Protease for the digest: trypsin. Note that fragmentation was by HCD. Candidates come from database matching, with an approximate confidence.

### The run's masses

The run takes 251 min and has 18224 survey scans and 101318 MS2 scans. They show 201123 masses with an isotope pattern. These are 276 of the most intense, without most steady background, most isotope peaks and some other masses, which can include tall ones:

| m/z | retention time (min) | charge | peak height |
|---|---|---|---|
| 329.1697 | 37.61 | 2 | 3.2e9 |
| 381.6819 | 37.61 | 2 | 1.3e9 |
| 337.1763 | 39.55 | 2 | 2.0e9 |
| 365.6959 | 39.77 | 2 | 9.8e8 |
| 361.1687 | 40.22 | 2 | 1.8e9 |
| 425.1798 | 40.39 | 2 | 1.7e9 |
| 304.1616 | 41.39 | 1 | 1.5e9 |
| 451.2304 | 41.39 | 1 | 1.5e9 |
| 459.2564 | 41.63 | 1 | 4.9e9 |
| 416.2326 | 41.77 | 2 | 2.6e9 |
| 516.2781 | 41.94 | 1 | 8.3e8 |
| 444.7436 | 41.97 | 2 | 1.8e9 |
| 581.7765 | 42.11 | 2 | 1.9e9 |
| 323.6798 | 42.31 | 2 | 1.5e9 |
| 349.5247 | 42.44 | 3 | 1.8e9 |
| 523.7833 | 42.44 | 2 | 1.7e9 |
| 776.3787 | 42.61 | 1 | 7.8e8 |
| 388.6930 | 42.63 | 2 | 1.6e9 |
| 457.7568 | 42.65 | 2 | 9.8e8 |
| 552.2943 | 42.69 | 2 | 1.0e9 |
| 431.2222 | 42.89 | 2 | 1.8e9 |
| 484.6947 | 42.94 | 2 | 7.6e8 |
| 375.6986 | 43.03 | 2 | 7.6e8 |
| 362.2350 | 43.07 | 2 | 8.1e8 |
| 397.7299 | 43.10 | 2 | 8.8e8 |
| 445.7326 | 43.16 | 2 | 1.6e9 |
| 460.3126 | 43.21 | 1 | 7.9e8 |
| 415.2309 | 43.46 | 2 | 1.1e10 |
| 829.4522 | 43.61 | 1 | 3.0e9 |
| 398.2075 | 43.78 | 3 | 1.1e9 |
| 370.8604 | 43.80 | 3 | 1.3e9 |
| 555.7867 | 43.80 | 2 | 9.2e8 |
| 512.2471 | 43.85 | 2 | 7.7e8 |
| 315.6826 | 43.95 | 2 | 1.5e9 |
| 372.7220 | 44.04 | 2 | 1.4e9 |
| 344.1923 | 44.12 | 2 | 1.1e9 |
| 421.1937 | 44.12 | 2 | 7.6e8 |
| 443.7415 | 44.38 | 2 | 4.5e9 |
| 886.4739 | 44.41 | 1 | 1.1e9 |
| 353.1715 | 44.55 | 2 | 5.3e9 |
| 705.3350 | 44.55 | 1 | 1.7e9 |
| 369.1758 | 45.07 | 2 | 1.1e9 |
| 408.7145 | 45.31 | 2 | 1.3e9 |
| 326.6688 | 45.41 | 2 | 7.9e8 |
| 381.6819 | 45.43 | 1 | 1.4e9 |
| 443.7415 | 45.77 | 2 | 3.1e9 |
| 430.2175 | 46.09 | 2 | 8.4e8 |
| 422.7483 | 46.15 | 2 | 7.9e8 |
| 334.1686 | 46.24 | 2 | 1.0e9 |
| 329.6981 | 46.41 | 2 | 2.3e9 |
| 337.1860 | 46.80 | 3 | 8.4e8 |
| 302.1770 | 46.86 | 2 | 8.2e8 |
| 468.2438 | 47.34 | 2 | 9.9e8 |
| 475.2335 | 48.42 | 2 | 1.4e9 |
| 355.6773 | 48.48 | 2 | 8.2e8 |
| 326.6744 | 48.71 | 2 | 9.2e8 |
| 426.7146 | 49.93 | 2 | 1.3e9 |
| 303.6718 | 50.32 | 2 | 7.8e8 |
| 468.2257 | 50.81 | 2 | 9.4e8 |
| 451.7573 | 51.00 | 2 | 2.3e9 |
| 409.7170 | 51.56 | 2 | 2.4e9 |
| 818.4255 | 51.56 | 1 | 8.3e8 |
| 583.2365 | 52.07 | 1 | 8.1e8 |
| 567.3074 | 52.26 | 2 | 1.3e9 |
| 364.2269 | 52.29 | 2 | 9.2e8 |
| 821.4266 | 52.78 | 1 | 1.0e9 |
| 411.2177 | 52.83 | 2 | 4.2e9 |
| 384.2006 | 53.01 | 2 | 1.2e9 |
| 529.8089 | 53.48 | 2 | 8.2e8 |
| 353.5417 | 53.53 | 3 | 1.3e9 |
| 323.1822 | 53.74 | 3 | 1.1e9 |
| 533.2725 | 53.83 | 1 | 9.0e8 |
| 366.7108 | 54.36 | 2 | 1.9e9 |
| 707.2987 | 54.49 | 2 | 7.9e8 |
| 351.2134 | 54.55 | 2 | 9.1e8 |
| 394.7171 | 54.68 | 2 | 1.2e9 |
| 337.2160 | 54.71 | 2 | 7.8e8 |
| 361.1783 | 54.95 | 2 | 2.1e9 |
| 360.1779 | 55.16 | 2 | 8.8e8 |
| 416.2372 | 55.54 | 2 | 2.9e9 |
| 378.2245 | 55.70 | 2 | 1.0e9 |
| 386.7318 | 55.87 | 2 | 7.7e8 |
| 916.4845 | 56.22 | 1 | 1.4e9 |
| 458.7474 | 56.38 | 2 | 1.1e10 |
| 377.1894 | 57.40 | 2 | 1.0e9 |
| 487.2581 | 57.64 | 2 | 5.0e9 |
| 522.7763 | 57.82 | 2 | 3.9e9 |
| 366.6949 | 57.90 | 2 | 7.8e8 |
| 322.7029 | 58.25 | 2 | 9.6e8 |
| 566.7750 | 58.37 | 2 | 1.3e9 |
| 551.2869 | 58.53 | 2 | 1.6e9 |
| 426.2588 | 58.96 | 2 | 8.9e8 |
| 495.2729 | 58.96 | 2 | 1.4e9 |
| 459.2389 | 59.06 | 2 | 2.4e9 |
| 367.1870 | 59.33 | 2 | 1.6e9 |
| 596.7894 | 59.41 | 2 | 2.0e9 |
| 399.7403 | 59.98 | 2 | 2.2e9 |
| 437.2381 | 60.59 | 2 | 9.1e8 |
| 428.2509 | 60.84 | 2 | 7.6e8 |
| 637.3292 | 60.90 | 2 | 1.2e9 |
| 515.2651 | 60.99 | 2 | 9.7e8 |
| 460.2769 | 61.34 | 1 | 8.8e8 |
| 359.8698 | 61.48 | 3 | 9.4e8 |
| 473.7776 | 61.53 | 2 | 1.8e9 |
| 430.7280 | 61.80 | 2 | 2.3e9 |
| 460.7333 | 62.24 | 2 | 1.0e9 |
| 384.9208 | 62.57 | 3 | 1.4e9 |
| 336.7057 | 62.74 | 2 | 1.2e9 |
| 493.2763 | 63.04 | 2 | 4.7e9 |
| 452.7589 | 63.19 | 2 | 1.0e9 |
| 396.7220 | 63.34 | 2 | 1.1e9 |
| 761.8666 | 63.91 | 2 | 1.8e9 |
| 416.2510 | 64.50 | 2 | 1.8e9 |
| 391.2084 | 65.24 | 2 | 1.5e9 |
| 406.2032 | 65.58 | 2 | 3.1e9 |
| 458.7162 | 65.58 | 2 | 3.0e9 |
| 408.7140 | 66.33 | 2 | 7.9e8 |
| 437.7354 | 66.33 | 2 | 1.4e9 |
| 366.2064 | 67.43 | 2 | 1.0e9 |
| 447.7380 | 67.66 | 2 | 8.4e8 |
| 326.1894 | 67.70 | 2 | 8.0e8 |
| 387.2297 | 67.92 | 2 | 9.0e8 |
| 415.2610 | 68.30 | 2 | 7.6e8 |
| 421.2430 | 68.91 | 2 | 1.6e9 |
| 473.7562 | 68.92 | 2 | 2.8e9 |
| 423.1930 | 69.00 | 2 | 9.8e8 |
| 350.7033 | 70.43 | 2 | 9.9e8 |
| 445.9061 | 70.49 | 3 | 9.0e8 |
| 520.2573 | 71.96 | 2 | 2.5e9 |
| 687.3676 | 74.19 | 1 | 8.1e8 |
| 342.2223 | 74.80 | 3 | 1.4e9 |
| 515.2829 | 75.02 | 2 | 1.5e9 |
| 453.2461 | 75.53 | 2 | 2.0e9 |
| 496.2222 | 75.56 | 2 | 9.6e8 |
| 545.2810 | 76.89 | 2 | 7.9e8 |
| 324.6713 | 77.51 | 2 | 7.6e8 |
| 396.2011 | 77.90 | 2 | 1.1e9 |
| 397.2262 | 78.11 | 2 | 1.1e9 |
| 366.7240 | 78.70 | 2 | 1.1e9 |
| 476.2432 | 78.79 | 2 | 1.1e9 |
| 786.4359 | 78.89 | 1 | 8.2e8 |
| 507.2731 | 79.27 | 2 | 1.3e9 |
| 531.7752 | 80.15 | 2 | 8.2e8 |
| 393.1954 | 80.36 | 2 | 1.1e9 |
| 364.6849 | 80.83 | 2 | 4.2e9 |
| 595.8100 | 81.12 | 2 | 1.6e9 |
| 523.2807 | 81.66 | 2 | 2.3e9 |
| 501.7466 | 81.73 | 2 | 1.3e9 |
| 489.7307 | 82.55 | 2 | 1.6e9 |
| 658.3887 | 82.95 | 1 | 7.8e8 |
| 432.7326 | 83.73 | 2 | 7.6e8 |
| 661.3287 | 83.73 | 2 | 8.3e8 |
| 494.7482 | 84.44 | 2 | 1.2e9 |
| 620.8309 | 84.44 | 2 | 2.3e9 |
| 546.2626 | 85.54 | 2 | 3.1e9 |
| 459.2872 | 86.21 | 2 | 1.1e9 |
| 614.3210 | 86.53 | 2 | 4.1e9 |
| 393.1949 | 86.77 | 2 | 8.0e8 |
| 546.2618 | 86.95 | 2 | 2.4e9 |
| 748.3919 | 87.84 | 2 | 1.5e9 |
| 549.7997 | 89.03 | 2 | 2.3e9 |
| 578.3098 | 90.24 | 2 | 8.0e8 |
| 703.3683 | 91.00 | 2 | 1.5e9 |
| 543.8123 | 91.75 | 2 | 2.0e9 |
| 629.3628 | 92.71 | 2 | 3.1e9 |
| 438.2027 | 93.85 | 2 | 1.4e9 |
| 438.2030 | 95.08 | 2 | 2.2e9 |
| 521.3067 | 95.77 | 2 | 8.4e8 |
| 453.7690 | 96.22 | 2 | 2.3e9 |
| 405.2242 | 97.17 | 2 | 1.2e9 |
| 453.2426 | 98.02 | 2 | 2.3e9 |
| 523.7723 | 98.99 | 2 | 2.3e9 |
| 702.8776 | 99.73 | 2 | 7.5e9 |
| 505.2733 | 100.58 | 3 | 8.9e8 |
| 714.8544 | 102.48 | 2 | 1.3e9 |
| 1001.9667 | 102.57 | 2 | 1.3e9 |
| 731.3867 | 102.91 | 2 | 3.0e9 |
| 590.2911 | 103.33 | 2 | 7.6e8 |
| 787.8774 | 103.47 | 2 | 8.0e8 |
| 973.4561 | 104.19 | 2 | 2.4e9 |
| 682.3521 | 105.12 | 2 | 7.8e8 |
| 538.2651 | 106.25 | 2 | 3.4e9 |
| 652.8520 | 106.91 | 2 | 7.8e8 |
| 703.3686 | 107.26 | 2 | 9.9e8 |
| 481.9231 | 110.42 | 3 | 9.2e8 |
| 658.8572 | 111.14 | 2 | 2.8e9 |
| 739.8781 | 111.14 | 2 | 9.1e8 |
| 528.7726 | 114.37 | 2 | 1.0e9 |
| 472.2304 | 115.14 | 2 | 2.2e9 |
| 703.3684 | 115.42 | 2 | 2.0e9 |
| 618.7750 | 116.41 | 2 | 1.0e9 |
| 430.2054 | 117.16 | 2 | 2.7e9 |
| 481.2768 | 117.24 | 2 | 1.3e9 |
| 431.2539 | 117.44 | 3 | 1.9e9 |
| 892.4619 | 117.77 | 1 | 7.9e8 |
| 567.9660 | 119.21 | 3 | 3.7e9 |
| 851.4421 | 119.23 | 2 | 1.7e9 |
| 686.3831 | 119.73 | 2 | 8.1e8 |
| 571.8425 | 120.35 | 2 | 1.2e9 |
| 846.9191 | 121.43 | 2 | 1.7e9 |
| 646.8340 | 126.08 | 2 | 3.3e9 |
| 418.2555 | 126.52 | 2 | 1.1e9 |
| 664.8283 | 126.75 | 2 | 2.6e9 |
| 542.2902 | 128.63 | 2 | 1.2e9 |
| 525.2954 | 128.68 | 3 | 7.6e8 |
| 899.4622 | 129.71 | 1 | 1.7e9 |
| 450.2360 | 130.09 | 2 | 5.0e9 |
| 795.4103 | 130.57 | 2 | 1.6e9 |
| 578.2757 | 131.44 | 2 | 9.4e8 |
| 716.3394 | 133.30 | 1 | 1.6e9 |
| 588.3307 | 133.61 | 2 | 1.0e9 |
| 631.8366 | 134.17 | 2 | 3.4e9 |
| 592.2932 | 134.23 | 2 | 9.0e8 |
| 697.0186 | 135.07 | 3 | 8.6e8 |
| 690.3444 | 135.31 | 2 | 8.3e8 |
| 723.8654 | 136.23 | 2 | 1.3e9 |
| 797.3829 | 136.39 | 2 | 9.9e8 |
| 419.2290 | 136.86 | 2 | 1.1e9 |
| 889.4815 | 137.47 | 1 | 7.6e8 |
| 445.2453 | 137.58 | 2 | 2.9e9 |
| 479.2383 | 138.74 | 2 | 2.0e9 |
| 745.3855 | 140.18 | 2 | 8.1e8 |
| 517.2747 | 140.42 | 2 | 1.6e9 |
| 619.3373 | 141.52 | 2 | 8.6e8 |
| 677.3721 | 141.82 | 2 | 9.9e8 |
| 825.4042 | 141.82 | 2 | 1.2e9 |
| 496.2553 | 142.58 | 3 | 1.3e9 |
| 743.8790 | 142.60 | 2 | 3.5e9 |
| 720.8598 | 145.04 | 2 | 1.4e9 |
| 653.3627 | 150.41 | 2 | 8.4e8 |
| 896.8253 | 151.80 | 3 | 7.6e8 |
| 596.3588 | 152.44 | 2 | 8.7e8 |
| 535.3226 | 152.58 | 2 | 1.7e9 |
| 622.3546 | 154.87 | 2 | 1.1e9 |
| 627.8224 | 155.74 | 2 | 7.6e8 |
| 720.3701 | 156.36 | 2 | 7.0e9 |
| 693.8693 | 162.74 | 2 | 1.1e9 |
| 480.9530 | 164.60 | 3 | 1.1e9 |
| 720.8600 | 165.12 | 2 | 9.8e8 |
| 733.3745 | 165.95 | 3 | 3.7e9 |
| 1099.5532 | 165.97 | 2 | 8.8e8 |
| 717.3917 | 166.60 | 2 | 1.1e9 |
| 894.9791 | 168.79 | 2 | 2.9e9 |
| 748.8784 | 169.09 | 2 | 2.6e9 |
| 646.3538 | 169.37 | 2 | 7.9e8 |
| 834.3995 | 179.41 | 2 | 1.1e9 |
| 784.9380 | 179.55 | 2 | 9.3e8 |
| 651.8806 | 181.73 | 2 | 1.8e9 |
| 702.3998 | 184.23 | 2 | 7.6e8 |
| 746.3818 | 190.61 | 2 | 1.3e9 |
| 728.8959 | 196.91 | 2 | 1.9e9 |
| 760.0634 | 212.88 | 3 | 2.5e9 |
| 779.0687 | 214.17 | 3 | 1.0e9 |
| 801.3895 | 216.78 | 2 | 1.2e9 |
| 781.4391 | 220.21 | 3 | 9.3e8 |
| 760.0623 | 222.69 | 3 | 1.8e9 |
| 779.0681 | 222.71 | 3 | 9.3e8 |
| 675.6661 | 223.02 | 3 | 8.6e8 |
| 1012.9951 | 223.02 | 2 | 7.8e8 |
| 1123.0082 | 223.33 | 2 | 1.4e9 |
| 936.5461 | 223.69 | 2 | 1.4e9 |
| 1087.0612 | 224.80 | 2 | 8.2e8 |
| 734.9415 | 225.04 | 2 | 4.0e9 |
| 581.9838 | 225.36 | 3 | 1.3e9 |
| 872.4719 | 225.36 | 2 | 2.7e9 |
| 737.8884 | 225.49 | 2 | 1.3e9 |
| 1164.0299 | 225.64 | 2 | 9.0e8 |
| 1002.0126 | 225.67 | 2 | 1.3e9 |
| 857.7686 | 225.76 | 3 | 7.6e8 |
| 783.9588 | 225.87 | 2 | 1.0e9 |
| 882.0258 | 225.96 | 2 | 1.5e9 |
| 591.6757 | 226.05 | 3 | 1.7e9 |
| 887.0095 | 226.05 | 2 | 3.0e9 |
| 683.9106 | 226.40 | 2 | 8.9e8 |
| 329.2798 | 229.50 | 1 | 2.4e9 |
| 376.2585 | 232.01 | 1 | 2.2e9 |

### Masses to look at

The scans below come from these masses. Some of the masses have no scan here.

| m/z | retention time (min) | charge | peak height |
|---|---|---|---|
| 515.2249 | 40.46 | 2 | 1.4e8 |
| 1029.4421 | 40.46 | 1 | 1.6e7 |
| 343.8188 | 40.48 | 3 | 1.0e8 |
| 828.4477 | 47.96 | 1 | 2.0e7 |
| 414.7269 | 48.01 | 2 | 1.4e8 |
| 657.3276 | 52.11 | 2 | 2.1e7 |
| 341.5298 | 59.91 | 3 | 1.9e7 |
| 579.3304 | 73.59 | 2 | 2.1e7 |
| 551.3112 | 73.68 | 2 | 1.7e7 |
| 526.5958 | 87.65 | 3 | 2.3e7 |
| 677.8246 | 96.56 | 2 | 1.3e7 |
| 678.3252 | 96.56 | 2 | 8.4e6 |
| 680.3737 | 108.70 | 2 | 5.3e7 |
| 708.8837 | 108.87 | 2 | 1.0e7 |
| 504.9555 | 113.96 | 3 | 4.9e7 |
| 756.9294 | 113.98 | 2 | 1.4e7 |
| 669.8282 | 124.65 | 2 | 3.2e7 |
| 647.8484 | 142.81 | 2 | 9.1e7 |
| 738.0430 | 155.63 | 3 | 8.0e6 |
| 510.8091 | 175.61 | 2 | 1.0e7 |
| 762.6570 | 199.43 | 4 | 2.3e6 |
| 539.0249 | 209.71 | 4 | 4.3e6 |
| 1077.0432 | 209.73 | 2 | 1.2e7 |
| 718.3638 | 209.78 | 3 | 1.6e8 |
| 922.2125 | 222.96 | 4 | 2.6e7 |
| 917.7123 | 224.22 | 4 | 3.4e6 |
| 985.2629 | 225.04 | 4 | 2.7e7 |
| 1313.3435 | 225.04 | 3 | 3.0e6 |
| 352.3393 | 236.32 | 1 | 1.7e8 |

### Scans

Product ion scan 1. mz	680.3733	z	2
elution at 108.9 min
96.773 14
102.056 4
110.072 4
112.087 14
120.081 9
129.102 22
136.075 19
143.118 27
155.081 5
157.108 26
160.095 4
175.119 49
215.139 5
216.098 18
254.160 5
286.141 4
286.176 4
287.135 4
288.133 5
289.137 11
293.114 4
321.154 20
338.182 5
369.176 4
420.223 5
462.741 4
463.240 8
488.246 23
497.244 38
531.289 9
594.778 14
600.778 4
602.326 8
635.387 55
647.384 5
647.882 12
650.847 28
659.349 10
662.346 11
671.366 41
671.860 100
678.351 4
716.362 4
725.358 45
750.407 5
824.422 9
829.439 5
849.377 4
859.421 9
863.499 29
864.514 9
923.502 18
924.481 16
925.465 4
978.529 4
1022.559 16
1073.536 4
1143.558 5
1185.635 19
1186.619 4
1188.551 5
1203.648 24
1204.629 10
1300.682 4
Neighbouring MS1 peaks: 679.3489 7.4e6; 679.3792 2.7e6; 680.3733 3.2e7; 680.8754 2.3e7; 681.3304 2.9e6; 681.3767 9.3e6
Interpreted peaks:
- 175.119: y1
- 338.182: y2
- 635.387: y5
- 750.407: y6
- 863.499: y7
- 978.529: y8
- 1203.648: y10
- 602.326: y10²⁺
- 254.160: b2
- 497.244: b4
- 725.358: b6
- 824.422: b7
- 923.502: b8
- 1022.559: b9
- 1185.635: b10
- 157.108: y1-H2O
- 321.154: y2-NH3
- 420.223: y3-NH3
- 1186.619: y10-NH3
- 671.366: p-H2O²⁺
- 671.860: p-NH3²⁺
- 112.087: immonium R-NH3
- 136.075: immonium Y
Candidate peptides: {"RPQDLDVVVYR": "99%"}

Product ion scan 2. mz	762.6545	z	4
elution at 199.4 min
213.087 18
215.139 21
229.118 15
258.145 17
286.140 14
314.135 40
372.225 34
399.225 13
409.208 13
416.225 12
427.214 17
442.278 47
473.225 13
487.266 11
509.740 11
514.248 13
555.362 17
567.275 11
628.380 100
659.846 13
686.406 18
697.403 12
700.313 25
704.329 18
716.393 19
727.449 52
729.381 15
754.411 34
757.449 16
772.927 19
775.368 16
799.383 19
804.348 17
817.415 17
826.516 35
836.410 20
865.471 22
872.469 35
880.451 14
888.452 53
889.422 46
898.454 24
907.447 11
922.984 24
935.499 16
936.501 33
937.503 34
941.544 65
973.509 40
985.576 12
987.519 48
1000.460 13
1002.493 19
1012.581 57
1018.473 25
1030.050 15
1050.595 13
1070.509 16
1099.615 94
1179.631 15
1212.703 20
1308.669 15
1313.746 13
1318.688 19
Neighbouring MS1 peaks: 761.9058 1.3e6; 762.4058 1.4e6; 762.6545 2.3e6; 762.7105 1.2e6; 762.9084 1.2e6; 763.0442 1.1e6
Interpreted peaks:
- 1318.688: y12
- 659.846: y12²⁺
- 716.393: y13²⁺
- 772.927: y14²⁺
- 865.471: y16²⁺
- 922.984: y17²⁺
- 973.509: y18²⁺
- 1030.050: y19²⁺
- 704.329: b6
- 817.415: b7
- 409.208: b7²⁺
- 888.452: b8
- 987.519: b9
Candidate peptides: {"KAM[Oxidation]LEDIAVLTN[Deamidated]GQLITEDAGLKLENTK via the M+2 peak": "90%"}

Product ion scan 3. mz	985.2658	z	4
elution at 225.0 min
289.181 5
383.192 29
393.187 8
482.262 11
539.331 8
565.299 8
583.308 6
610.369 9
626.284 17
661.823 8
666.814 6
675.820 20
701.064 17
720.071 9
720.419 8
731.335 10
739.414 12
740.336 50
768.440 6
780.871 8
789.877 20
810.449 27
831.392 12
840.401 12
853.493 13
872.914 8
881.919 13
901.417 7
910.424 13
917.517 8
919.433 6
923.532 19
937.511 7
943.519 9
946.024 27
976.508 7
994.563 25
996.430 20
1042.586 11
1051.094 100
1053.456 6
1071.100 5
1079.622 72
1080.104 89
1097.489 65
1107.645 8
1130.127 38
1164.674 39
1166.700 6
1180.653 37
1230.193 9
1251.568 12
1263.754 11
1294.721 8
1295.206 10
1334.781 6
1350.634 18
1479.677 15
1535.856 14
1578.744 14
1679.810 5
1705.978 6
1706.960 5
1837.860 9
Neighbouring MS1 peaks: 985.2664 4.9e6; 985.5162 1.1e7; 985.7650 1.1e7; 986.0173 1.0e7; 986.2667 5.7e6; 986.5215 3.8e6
Interpreted peaks:
- 539.331: y5
- 610.369: y6
- 739.414: y7
- 810.449: y8
- 923.532: y9
- 994.563: y10
- 1107.645: y11
- 1164.674: y12
- 1263.754: y13
- 1334.781: y14
- 1535.856: y16
- 768.440: y16²⁺
- 1705.978: y18
- 853.493: y18²⁺
- 917.517: y19²⁺
- 946.024: y20²⁺
- 1051.094: y22²⁺
- 701.064: y22³⁺
- 720.071: y23³⁺
- 1130.127: y24²⁺
- 1180.653: y25²⁺
- 1230.193: y26²⁺
- 1294.721: y27²⁺
- 393.187: b4
- 1097.489: b10
- 1251.568: b12
- 626.284: b12²⁺
- 1350.634: b13
- 675.820: b13²⁺
- 1479.677: b14
- 740.336: b14²⁺
- 1578.744: b15
- 789.877: b15²⁺
- 1679.810: b16
- 840.401: b16²⁺
- 1837.860: b18
- 919.433: b18²⁺
- 937.511: y20-NH3²⁺
- 1042.586: y22-NH3²⁺
- 1071.100: y23-NH3²⁺
- 666.814: b13-H2O²⁺
- 731.335: b14-H2O²⁺
- 780.871: b15-H2O²⁺
- 831.392: b16-H2O²⁺
- 881.919: b17-H2O²⁺
- 910.424: b18-H2O²⁺
- 383.192: PGVE internal
- 482.262: PGVEV internal
- 583.308: PGVEVT internal
Candidate peptides: {"TPGHPETFETPGVEVTTGPLGQGISNAVGLAIAEAHLAAK": "99%"}

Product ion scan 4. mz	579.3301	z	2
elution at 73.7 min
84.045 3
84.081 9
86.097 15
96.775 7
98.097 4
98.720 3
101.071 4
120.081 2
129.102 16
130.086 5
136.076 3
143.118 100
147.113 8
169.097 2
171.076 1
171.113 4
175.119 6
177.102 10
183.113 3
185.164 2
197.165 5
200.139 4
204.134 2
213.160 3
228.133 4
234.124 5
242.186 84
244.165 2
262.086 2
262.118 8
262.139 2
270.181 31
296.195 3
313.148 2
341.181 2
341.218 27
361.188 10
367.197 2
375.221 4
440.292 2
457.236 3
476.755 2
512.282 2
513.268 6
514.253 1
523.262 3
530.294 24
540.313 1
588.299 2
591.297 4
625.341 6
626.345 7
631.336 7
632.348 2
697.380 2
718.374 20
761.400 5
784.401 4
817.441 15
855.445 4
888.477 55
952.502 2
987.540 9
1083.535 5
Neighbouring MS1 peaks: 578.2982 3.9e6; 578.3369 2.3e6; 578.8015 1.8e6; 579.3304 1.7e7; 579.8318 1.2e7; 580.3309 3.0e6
Interpreted peaks:
- 147.113: y1
- 530.294: y5
- 631.336: y6
- 718.374: y7
- 817.441: y8
- 888.477: y9
- 987.540: y10
- 171.113: b1
- 270.181: b2
- 341.218: b3
- 440.292: b4
- 129.102: y1-H2O
- 130.086: y1-NH3
- 200.139: y2-H2O
- 512.282: y5-H2O
- 513.268: y5-NH3
- 143.118: a1
- 242.186: a2
- 313.148: PTN internal
- 84.081: immonium K-NH3
- 86.097: immonium L/I
Candidate peptides: {"[Carbamidomethyl]-IVAVSTPTNAK": "85%", "something unlisted": "15%"}

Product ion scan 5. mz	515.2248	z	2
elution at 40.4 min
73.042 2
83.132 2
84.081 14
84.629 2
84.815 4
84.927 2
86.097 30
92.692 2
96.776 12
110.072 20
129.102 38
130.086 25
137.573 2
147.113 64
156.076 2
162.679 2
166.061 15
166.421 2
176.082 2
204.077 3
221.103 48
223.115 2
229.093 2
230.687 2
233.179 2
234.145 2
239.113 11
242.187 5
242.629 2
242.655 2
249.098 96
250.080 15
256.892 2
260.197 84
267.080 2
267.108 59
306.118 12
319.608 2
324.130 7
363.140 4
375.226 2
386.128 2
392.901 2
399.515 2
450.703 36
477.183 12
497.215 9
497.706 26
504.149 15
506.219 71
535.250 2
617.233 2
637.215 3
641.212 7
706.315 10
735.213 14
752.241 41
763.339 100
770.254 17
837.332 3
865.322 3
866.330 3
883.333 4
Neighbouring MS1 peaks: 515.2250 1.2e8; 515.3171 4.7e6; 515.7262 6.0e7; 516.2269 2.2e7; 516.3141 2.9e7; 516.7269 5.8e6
Interpreted peaks:
- 147.113: y1
- 260.197: y2
- 375.226: y3
- 535.250: y4
- 706.315: y6
- 763.339: y7
- 450.703: y8²⁺
- 267.108: b2
- 324.130: b3
- 770.254: b7
- 883.333: b8
- 129.102: y1-H2O
- 130.086: y1-NH3
- 242.187: y2-H2O
- 249.098: b2-H2O
- 306.118: b3-H2O
- 363.140: b4-H2O
- 477.183: b5-H2O
- 637.215: b6-H2O
- 752.241: b7-H2O
- 865.322: b8-H2O
- 239.113: a2
- 506.219: p-H2O²⁺
- 229.093: GGN internal
- 84.081: immonium K-NH3
- 86.097: immonium L/I
- 110.072: immonium H
Candidate peptides: {"EHGGNC[Carbamidomethyl]DIK": "99%"}

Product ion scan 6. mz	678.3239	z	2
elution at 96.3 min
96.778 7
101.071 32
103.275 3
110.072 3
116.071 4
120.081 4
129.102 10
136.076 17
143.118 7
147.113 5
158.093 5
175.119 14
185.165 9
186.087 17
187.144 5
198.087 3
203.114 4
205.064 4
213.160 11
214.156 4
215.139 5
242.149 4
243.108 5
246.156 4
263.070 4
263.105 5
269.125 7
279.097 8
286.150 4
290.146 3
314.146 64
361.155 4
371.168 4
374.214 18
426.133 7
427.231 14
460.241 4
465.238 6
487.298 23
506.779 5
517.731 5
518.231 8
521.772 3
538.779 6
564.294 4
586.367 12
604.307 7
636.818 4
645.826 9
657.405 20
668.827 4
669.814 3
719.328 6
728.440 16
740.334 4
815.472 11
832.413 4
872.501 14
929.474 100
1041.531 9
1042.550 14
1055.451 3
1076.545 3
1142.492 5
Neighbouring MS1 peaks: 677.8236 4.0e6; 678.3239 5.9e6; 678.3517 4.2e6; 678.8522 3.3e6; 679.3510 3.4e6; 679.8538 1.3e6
Interpreted peaks:
- 175.119: y1
- 246.156: y2
- 374.214: y4
- 487.298: y5
- 586.367: y6
- 657.405: y7
- 728.440: y8
- 815.472: y9
- 872.501: y10
- 1076.545: y12
- 538.779: y12²⁺
- 279.097: b2
- 426.133: b3
- 158.093: y1-NH3
- 506.779: y12-CH4SO²⁺
- 645.826: p-CH4SO²⁺
- 242.149: AAV internal
- 136.076: immonium Y
Candidate peptides: {"YDM[Oxidation]GGSAAVLGAAR via the M+1 peak": "99%"}

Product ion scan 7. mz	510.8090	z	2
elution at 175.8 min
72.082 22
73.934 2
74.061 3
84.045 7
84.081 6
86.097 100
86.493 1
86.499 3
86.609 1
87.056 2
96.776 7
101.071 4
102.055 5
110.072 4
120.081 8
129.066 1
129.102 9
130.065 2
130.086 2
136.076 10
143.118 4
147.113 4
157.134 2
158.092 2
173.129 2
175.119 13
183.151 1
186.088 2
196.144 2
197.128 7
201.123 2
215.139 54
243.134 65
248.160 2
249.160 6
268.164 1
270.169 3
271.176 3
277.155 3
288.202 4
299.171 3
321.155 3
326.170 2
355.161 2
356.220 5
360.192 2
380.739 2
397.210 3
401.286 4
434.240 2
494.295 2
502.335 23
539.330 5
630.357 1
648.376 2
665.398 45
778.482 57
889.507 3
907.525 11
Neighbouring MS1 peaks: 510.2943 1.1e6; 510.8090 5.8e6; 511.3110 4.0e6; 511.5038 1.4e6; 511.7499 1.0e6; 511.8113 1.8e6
Interpreted peaks:
- 175.119: y1
- 288.202: y2
- 401.286: y3
- 502.335: y4
- 665.398: y5
- 778.482: y6
- 907.525: y7
- 243.134: b2
- 356.220: b3
- 158.092: y1-NH3
- 271.176: y2-NH3
- 648.376: y5-NH3
- 380.739: y6-H2O²⁺
- 889.507: y7-H2O
- 215.139: a2
- 249.160: IY-CO internal
- 277.155: IY internal
- 74.061: immonium T
- 84.045: immonium E-H2O
- 86.097: immonium L/I
- 102.055: immonium E
- 136.076: immonium Y
Candidate peptides: {"LEIYTLLR": "99%"}

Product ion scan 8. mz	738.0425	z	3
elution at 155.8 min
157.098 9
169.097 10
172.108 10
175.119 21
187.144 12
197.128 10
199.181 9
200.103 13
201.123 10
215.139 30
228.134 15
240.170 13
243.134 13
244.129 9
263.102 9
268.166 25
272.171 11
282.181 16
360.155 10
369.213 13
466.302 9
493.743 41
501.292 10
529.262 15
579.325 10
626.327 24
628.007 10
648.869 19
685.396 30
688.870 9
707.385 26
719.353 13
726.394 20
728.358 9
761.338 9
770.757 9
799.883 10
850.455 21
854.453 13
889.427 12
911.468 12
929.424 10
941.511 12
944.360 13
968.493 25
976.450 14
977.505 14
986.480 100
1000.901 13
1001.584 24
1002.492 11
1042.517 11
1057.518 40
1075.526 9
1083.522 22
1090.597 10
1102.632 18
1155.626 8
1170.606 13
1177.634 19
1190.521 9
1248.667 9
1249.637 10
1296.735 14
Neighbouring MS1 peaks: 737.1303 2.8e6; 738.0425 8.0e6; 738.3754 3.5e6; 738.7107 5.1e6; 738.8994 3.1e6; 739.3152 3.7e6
Interpreted peaks: no assignments
Candidate peptides: unknown

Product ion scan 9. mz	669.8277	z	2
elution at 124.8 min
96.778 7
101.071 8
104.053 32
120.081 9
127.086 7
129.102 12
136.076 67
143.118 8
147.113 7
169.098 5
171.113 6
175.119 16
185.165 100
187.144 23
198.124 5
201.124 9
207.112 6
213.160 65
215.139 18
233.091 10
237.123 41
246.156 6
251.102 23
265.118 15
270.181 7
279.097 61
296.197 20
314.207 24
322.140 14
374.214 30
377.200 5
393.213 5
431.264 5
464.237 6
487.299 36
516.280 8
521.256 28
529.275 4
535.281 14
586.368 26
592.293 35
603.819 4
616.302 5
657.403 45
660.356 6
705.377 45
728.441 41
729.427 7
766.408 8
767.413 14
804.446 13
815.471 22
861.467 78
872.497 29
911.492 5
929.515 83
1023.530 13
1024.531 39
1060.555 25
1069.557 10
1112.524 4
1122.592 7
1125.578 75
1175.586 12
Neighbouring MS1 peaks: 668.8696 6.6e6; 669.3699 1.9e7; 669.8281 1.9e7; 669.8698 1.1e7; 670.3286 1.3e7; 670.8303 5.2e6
Interpreted peaks:
- 175.119: y1
- 246.156: y2
- 374.214: y4
- 487.299: y5
- 586.368: y6
- 657.403: y7
- 728.441: y8
- 815.471: y9
- 872.497: y10
- 929.515: y11
- 1060.555: y12
- 1175.586: y13
- 279.097: b2
- 251.102: a2
- 270.181: VLG internal
- 104.053: immonium M
- 136.076: immonium Y
Candidate peptides: {"YDMGGSAAVLGAAR": "99%"}

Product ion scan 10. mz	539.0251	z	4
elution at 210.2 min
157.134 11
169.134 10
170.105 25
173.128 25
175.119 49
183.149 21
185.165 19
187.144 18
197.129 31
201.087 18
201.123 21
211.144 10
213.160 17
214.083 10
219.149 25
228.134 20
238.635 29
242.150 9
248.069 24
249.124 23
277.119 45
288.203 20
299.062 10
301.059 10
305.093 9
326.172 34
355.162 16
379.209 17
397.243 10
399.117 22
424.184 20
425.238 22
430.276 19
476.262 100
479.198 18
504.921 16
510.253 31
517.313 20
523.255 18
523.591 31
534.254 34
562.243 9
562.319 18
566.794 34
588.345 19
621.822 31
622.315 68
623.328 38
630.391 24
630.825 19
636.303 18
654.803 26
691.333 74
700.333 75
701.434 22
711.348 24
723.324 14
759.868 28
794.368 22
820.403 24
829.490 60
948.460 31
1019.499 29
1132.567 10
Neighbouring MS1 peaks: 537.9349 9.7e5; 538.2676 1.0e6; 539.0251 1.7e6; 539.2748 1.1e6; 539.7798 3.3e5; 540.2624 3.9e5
Interpreted peaks:
- 562.319: y5
- 820.403: y7
- 948.460: y8
- 1019.499: y9
- 510.253: y9²⁺
- 566.794: y10²⁺
- 630.825: y11²⁺
- 277.119: b2
- 424.184: b3
- 523.255: b4
- 723.324: b6
- 794.368: b7
- 621.822: y11-H2O²⁺
- 622.315: y11-NH3²⁺
- 249.124: a2
Candidate peptides: {"FEFVAEAVQLAQEETGEKK": "99%"}

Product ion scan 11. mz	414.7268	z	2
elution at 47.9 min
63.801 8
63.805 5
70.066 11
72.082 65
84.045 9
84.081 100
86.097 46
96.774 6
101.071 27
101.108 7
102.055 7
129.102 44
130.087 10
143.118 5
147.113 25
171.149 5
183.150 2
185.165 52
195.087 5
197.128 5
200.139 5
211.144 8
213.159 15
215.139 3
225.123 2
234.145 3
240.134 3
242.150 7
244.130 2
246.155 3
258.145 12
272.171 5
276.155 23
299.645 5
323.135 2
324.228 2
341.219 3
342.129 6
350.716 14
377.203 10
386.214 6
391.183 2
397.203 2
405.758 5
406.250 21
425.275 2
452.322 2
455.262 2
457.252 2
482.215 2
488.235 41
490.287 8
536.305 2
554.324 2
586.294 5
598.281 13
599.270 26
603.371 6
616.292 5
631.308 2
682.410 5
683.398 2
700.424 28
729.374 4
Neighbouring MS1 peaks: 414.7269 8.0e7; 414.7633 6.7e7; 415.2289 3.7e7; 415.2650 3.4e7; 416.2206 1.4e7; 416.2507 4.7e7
Interpreted peaks:
- 147.113: y1
- 276.155: y2
- 391.183: y3
- 488.235: y4
- 616.292: y5
- 729.374: y6
- 213.159: b2
- 341.219: b3
- 129.102: y1-H2O
- 130.087: y1-NH3
- 258.145: y2-H2O
- 598.281: y5-H2O
- 599.270: y5-NH3
- 299.645: y5-H2O²⁺
- 185.165: a2
- 242.150: LQ internal
- 342.129: PDE internal
- 70.066: immonium P
- 72.082: immonium V
- 84.045: immonium E-H2O
- 84.081: immonium K-NH3
- 86.097: immonium L/I
- 101.071: immonium Q
- 101.108: immonium K
- 102.055: immonium E
Candidate peptides: {"VLQPDEK": "99%"}

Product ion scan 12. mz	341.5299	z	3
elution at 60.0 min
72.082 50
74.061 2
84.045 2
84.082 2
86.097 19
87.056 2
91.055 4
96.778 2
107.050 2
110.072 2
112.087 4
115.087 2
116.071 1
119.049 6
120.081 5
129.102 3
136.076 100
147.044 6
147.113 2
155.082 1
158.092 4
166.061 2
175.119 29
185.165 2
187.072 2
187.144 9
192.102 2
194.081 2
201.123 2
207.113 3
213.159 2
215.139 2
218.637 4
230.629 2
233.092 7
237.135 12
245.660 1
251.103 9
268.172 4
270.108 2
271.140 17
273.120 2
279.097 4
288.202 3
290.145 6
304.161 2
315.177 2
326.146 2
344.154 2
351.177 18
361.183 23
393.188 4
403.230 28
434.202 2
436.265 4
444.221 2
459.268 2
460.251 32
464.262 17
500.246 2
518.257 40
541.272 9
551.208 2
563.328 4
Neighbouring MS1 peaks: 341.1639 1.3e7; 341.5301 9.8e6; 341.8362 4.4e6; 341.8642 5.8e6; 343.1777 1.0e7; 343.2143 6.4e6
Interpreted peaks:
- 175.119: y1
- 304.161: y2
- 361.183: y3
- 460.251: y4
- 230.629: y4²⁺
- 237.135: b2
- 351.177: b3
- 464.262: b4
- 563.328: b5
- 158.092: y1-NH3
- 344.154: y3-NH3
- 436.265: a4
- 72.082: immonium V
- 84.045: immonium E-H2O
- 86.097: immonium L/I
- 87.056: immonium N
- 110.072: immonium H
- 112.087: immonium R-NH3
Candidate peptides: {"VHNLVVGER": "99%"}

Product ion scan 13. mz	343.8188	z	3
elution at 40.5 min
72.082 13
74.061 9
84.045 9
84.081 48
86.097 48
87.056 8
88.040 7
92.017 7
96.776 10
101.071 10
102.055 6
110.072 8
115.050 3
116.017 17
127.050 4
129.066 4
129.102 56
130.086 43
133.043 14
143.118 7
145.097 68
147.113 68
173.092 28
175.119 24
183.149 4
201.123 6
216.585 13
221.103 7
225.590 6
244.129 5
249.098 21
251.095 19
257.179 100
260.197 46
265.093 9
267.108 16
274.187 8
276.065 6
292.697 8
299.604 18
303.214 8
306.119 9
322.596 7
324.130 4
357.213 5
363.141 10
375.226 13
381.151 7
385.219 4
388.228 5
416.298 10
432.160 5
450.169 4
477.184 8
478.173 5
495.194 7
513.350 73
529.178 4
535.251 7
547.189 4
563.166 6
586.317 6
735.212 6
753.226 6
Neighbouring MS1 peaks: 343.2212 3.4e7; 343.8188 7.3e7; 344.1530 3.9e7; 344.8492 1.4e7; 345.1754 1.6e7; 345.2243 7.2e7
Same neutral mass as scan 5, at another charge and at about the same time. Shared peaks include that scan's b2, b3, y1, y2, y3 and y4.
Interpreted peaks:
- 147.113: y1
- 74.061: y1²⁺
- 260.197: y2
- 375.226: y3
- 535.251: y4
- 267.108: b2
- 324.130: b3
- 381.151: b4
- 495.194: b5
- 129.102: y1-H2O
- 130.086: y1-NH3
- 357.213: y3-H2O
- 249.098: b2-H2O
- 306.119: b3-H2O
- 363.141: b4-H2O
- 477.184: b5-H2O
- 753.226: b7-NH3
- 102.055: a1
- 84.045: immonium E-H2O
- 84.081: immonium K-NH3
- 86.097: immonium L/I
- 87.056: immonium N
- 88.040: immonium D
- 110.072: immonium H
- 133.043: immonium C(cam)
Candidate peptides: {"EHGGNC[Carbamidomethyl]DIK": "99%"}

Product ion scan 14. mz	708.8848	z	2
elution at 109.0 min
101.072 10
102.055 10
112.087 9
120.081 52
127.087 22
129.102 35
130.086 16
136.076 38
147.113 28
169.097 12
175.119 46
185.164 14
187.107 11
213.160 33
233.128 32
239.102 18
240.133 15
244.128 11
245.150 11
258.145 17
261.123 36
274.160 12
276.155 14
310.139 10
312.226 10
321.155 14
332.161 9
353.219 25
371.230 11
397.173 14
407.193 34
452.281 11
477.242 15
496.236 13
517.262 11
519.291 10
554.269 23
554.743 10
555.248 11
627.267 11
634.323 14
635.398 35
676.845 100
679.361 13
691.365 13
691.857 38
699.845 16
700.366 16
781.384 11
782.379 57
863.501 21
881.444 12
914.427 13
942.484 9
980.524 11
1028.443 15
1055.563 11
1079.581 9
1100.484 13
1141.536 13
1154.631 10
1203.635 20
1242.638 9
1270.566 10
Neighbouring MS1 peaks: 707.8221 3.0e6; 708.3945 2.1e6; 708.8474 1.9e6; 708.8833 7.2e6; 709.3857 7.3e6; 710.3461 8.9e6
Against scan 1, the neutral mass is about 57.02 Da heavier. Shared peaks include that scan's y1, y5, y7 and y10. Shifted by that mass: that scan's b4 to 554.269, b6 to 782.379, b7 to 881.444, b8 to 980.524, b9 to 1079.581.
Interpreted peaks:
- 175.119: y1
- 635.398: y5
- 863.501: y7
- 1203.635: y10
- 554.269: b4
- 782.379: b6
- 881.444: b7
- 980.524: b8
- 1079.581: b9
- 1242.638: b10
- 321.155: y2-NH3
- 519.291: y4-NH3
- 700.366: p-NH3²⁺
- 101.072: immonium Q
- 112.087: immonium R-NH3
- 136.076: immonium Y
Candidate peptides: {"[Carbamidomethyl]-RPQDLDVVVYR": "75%", "something unlisted": "25%"}

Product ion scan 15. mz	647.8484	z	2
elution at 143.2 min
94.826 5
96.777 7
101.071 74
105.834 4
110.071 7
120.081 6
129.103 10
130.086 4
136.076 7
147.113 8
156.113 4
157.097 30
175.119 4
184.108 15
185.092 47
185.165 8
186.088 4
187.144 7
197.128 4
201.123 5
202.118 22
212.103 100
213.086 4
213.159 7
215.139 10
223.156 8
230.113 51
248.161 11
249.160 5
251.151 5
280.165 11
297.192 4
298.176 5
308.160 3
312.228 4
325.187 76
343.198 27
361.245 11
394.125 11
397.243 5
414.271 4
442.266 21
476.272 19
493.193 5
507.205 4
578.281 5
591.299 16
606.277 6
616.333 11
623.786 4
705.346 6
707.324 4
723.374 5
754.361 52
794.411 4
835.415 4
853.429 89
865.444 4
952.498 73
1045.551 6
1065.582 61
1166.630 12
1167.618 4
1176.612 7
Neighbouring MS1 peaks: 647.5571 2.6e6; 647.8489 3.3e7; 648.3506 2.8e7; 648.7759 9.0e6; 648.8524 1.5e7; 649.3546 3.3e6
Interpreted peaks:
- 147.113: y1
- 248.161: y2
- 361.245: y3
- 476.272: y4
- 591.299: y5
- 754.361: y6
- 853.429: y7
- 952.498: y8
- 1065.582: y9
- 1166.630: y10
- 230.113: b2
- 343.198: b3
- 442.266: b4
- 129.103: y1-H2O
- 130.086: y1-NH3
- 835.415: y7-H2O
- 212.103: b2-H2O
- 325.187: b3-H2O
- 101.071: a1
- 202.118: a2
- 414.271: a4
- 185.165: LV-CO internal
- 187.144: TL-CO internal
- 197.128: TL-H2O internal
- 213.159: LV internal
- 215.139: TL internal
- 312.228: LVV internal
- 394.125: YDD internal
- 493.193: VYDD internal
- 507.205: YDDL internal
- 136.076: immonium Y
Candidate peptides: {"[Carbamidomethyl]-ATLVVYDDLTK": "85%", "something unlisted": "15%"}

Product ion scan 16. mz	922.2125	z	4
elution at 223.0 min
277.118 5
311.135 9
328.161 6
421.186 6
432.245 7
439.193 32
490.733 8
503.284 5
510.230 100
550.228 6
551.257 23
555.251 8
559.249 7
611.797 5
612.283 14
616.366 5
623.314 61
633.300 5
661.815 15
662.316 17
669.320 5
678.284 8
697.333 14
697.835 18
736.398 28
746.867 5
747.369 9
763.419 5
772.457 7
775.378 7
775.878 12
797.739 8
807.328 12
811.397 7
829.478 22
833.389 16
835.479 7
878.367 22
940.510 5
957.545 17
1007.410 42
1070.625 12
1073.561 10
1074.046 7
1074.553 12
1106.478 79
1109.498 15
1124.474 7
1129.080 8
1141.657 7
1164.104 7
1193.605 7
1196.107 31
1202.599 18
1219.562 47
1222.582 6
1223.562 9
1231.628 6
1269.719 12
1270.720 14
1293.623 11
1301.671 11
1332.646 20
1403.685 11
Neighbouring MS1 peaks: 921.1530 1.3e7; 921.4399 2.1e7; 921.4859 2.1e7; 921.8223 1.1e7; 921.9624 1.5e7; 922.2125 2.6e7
Interpreted peaks:
- 1074.046: y19²⁺
- 1196.107: y21²⁺
- 797.739: y21³⁺
- 1231.628: y22²⁺
- 551.257: b5
- 833.389: b8
- 490.733: b9²⁺
- 1109.498: b10
- 555.251: b10²⁺
- 1222.582: b11
- 611.797: b11²⁺
- 1293.623: b12
- 1164.104: y21-CH4SO²⁺
- 1219.562: b23-H2O²⁺
- 559.249: PGQFE internal
- 1074.553: y19²⁺ 13C
Candidate peptides: {"HNEVAPGQFELAPFFEAANVATDHQQLTM[Oxidation]TILK via the M+2 peak": "90%"}

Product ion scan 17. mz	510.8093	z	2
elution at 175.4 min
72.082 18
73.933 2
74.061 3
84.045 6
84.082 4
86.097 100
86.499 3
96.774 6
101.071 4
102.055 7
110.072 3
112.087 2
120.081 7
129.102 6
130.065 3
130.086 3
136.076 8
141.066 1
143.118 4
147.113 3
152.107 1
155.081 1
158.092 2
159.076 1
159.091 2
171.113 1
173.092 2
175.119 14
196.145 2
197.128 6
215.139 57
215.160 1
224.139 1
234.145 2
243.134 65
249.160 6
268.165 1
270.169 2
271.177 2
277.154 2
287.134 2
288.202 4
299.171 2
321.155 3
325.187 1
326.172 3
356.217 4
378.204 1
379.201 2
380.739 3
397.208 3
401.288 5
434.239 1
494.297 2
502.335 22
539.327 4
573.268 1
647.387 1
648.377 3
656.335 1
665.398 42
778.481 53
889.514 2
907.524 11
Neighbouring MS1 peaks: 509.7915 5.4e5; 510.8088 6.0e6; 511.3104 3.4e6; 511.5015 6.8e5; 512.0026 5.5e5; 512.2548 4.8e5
Same precursor as scan 7 and at about the same time. The peaks in common include that scan's b3, y1, y2, y3, y4, y5, y6 and y7.
Interpreted peaks:
- 175.119: y1
- 288.202: y2
- 401.288: y3
- 502.335: y4
- 665.398: y5
- 778.481: y6
- 907.524: y7
- 243.134: b2
- 356.217: b3
- 158.092: y1-NH3
- 271.177: y2-NH3
- 647.387: y5-H2O
- 648.377: y5-NH3
- 380.739: y6-H2O²⁺
- 889.514: y7-H2O
- 215.139: a2
- 249.160: IY-CO internal
- 277.154: IY internal
- 378.204: IYT internal
- 74.061: immonium T
- 84.045: immonium E-H2O
- 86.097: immonium L/I
- 102.055: immonium E
- 112.087: immonium R-NH3
- 136.076: immonium Y
Candidate peptides: {"LEIYTLLR": "99%"}

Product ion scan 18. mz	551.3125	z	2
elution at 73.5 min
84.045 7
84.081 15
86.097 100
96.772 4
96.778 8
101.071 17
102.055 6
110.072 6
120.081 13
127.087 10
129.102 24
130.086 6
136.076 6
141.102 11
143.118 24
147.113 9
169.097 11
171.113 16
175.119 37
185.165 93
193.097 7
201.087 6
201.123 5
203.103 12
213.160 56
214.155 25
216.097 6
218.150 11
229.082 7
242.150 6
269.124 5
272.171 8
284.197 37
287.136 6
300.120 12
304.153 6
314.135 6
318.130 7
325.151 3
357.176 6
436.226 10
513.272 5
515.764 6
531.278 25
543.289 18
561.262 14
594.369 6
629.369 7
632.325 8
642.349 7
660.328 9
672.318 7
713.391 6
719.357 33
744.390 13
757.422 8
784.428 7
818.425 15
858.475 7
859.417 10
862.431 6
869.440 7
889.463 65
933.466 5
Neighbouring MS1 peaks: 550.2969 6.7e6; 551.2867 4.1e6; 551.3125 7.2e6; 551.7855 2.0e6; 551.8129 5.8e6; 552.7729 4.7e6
Interpreted peaks:
- 147.113: y1
- 218.150: y2
- 531.278: y5
- 632.325: y6
- 719.357: y7
- 818.425: y8
- 889.463: y9
- 213.160: b2
- 284.197: b3
- 129.102: y1-H2O
- 130.086: y1-NH3
- 201.123: y2-NH3
- 513.272: y5-H2O
- 436.226: y9-H2O²⁺
- 185.165: a2
- 143.118: VA-CO internal
- 171.113: VA internal
- 314.135: PTN[Deamidated] internal
- 84.081: immonium K-NH3
- 86.097: immonium L/I
Candidate peptides: {"IVAVSTPTN[Deamidated]AK": "95%"}

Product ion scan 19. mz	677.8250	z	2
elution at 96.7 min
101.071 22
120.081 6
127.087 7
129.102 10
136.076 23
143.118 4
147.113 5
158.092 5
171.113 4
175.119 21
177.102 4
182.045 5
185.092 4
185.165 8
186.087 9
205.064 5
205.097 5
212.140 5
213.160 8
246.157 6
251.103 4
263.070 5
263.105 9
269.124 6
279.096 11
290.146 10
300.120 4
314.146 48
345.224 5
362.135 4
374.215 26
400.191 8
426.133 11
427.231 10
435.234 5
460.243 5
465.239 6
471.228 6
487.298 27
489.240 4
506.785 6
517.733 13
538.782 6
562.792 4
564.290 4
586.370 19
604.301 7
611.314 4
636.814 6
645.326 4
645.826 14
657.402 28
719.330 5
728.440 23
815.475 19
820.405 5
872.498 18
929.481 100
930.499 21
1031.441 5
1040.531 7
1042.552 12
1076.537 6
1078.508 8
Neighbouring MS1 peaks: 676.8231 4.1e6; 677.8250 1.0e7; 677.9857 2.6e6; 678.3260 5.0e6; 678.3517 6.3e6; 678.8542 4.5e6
Against scan 9, this peptide measures about 15.99 Da heavier. Recurring here: that scan's y2, y4, y5, y6, y7, y8, y9 and y10. Shifted by that mass: scan 9's y12 to 1076.537.
Interpreted peaks:
- 175.119: y1
- 246.157: y2
- 374.215: y4
- 487.298: y5
- 586.370: y6
- 657.402: y7
- 728.440: y8
- 815.475: y9
- 872.498: y10
- 1076.537: y12
- 538.782: y12²⁺
- 279.096: b2
- 426.133: b3
- 158.092: y1-NH3
- 362.135: b3-CH4SO
- 251.103: a2
- 645.826: p-CH4SO²⁺
- 136.076: immonium Y
Candidate peptides: {"YDM[Oxidation]GGSAAVLGAAR": "99%"}

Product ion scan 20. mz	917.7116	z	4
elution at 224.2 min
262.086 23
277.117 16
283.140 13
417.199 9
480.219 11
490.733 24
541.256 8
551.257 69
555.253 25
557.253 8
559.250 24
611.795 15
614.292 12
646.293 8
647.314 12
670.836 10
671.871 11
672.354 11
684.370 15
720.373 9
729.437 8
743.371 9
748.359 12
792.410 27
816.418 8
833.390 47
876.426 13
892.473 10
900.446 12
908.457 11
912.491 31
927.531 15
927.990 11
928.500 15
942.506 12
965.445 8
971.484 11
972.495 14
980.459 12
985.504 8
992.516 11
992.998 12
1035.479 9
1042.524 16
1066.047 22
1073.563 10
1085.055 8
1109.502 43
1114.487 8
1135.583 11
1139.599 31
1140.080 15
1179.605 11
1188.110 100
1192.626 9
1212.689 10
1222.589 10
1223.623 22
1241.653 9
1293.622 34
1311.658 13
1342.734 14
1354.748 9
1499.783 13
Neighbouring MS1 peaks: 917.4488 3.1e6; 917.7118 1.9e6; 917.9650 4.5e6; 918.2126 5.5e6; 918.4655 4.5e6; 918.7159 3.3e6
Interpreted peaks:
- 1499.783: y13
- 892.473: y16²⁺
- 927.990: y17²⁺
- 992.516: y18²⁺
- 1066.047: y19²⁺
- 1188.110: y21²⁺
- 792.410: y21³⁺
- 1223.623: y22²⁺
- 480.219: b4
- 551.257: b5
- 833.390: b8
- 417.199: b8²⁺
- 980.459: b9
- 490.733: b9²⁺
- 1109.502: b10
- 555.253: b10²⁺
- 1222.589: b11
- 611.795: b11²⁺
- 1293.622: b12
- 647.314: b12²⁺
- 1035.479: b19²⁺
- 1179.605: y21-NH3²⁺
- 277.117: FE internal
- 283.140: PGQ internal
- 559.250: PGQFE internal
- 928.500: y17²⁺ 13C
Candidate peptides: {"HNEVAPGQFEIAPFFEAANVASDHQQLIM[Oxidation]TVLK": "45%", "HNEVAPGQFELAPFFEAANVATDHQQLTMTILK": "45%"}

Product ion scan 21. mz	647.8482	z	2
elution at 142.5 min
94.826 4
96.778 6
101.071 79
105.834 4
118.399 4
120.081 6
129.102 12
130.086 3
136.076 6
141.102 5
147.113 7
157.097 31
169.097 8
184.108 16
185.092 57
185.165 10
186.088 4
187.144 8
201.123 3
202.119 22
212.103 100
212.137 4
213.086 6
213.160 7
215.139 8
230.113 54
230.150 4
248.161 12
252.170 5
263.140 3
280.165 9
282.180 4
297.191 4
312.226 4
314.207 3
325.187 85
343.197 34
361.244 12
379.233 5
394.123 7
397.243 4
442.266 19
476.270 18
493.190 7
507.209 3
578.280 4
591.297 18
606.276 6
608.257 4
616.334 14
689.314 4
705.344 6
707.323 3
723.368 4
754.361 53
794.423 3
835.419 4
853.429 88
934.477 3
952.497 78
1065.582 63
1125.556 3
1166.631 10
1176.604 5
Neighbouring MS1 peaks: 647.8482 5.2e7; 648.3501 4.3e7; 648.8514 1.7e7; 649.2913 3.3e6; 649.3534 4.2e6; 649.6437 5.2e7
The same precursor as scan 15. The peaks in common include that scan's y3, y4, y5, y6, y7, y8, y9 and y10.
Interpreted peaks:
- 147.113: y1
- 248.161: y2
- 361.244: y3
- 476.270: y4
- 591.297: y5
- 754.361: y6
- 853.429: y7
- 952.497: y8
- 1065.582: y9
- 1166.631: y10
- 230.113: b2
- 343.197: b3
- 442.266: b4
- 129.102: y1-H2O
- 130.086: y1-NH3
- 230.150: y2-H2O
- 835.419: y7-H2O
- 212.103: b2-H2O
- 325.187: b3-H2O
- 101.071: a1
- 202.119: a2
- 185.165: LV-CO internal
- 187.144: TL-CO internal
- 213.160: LV internal
- 215.139: TL internal
- 263.140: VY internal
- 312.226: LVV internal
- 314.207: TLV internal
- 394.123: YDD internal
- 493.190: VYDD internal
- 507.209: YDDL internal
- 136.076: immonium Y
Candidate peptides: {"[Carbamidomethyl]-ATLVVYDDLTK": "85%", "something unlisted": "15%"}

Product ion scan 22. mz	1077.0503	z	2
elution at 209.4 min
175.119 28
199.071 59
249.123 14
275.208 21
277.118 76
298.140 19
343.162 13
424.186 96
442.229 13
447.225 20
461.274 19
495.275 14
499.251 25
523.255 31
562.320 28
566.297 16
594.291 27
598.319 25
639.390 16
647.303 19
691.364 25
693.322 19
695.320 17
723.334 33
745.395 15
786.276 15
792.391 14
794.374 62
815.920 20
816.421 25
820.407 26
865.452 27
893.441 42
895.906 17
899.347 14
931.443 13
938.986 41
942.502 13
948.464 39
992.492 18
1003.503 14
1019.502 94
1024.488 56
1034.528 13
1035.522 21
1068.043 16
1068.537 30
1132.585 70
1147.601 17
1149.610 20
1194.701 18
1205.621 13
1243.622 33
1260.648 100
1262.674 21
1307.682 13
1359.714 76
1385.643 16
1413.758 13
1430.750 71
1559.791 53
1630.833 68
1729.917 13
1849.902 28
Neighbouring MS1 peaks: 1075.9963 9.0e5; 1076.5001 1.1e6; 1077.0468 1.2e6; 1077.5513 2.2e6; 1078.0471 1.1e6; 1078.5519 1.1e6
Same neutral mass as scan 10, at another charge. Shared peaks include that scan's b3, b4, b6, b7, y5, y7, y8 and y9.
Interpreted peaks:
- 275.208: y2
- 461.274: y4
- 562.320: y5
- 691.364: y6
- 820.407: y7
- 948.464: y8
- 1019.502: y9
- 1132.585: y10
- 1260.648: y11
- 1359.714: y12
- 1430.750: y13
- 1559.791: y14
- 1630.833: y15
- 815.920: y15²⁺
- 865.452: y16²⁺
- 938.986: y17²⁺
- 1003.503: y18²⁺
- 277.118: b2
- 424.186: b3
- 523.255: b4
- 594.291: b5
- 723.334: b6
- 794.374: b7
- 893.441: b8
- 1205.621: b11
- 931.443: y8-NH3
- 1243.622: y11-NH3
- 249.123: a2
- 566.297: a5
- 1068.043: p-H2O²⁺
- 1068.537: p-NH3²⁺
- 442.229: LAQE internal
- 447.225: EFVA internal
- 816.421: y15²⁺ 13C
Candidate peptides: {"FEFVAEAVQLAQEETGEKK": "90%"}

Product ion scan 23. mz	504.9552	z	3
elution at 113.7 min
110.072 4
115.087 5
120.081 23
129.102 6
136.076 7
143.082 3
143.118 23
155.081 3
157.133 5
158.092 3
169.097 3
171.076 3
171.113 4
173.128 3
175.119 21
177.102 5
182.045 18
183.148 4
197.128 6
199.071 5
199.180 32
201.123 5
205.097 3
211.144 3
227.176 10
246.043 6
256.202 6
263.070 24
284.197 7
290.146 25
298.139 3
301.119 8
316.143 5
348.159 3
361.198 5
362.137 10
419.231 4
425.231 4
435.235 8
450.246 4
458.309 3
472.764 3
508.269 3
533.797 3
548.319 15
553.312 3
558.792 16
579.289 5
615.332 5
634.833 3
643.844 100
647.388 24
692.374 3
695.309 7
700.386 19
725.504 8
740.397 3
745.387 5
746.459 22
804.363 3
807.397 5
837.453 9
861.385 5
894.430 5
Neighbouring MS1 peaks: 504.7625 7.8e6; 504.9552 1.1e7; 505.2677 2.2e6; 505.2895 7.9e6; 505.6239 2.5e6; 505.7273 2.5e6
Interpreted peaks:
- 175.119: y1
- 745.387: y7
- 508.269: y9²⁺
- 558.792: y10²⁺
- 615.332: y11²⁺
- 643.844: y12²⁺
- 700.386: y13²⁺
- 227.176: b2
- 284.197: b3
- 158.092: y1-NH3
- 634.833: y12-H2O²⁺
- 199.180: a2
- 256.202: a3
Candidate peptides: {"LLGITNRPESSLGR": "98%"}

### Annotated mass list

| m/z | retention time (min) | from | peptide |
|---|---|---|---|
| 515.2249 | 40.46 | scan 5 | EHGGNC[Carbamidomethyl]DIK |
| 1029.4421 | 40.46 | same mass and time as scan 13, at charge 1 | EHGGNC[Carbamidomethyl]DIK |
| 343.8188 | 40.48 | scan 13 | EHGGNC[Carbamidomethyl]DIK |
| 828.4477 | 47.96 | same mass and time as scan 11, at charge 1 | VLQPDEK |
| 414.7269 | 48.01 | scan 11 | VLQPDEK |
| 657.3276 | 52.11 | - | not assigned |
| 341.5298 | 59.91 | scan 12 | VHNLVVGER |
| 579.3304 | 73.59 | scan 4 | [Carbamidomethyl]-IVAVSTPTNAK |
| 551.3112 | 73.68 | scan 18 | IVAVSTPTN[Deamidated]AK |
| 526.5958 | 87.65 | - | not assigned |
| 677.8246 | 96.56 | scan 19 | YDM[Oxidation]GGSAAVLGAAR |
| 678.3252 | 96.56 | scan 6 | YDM[Oxidation]GGSAAVLGAAR via the M+1 peak |
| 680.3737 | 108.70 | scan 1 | RPQDLDVVVYR |
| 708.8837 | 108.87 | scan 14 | [Carbamidomethyl]-RPQDLDVVVYR (uncertain) |
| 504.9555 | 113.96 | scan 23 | LLGITNRPESSLGR |
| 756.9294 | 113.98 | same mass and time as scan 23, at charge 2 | LLGITNRPESSLGR |
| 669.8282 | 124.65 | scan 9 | YDMGGSAAVLGAAR |
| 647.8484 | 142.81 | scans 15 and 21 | [Carbamidomethyl]-ATLVVYDDLTK |
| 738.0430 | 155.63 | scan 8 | not assigned |
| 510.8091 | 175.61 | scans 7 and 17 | LEIYTLLR |
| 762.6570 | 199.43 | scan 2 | KAM[Oxidation]LEDIAVLTN[Deamidated]GQLITEDAGLKLENTK via the M+2 peak |
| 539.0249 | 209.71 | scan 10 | FEFVAEAVQLAQEETGEKK |
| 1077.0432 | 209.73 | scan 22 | FEFVAEAVQLAQEETGEKK |
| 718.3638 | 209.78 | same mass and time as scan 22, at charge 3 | FEFVAEAVQLAQEETGEKK |
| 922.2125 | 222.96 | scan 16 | HNEVAPGQFELAPFFEAANVATDHQQLTM[Oxidation]TILK via the M+2 peak |
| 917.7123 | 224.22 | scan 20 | HNEVAPGQFEIAPFFEAANVASDHQQLIM[Oxidation]TVLK (only a guess) |
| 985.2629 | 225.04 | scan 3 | TPGHPETFETPGVEVTTGPLGQGISNAVGLAIAEAHLAAK |
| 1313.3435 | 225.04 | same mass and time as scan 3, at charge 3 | TPGHPETFETPGVEVTTGPLGQGISNAVGLAIAEAHLAAK |
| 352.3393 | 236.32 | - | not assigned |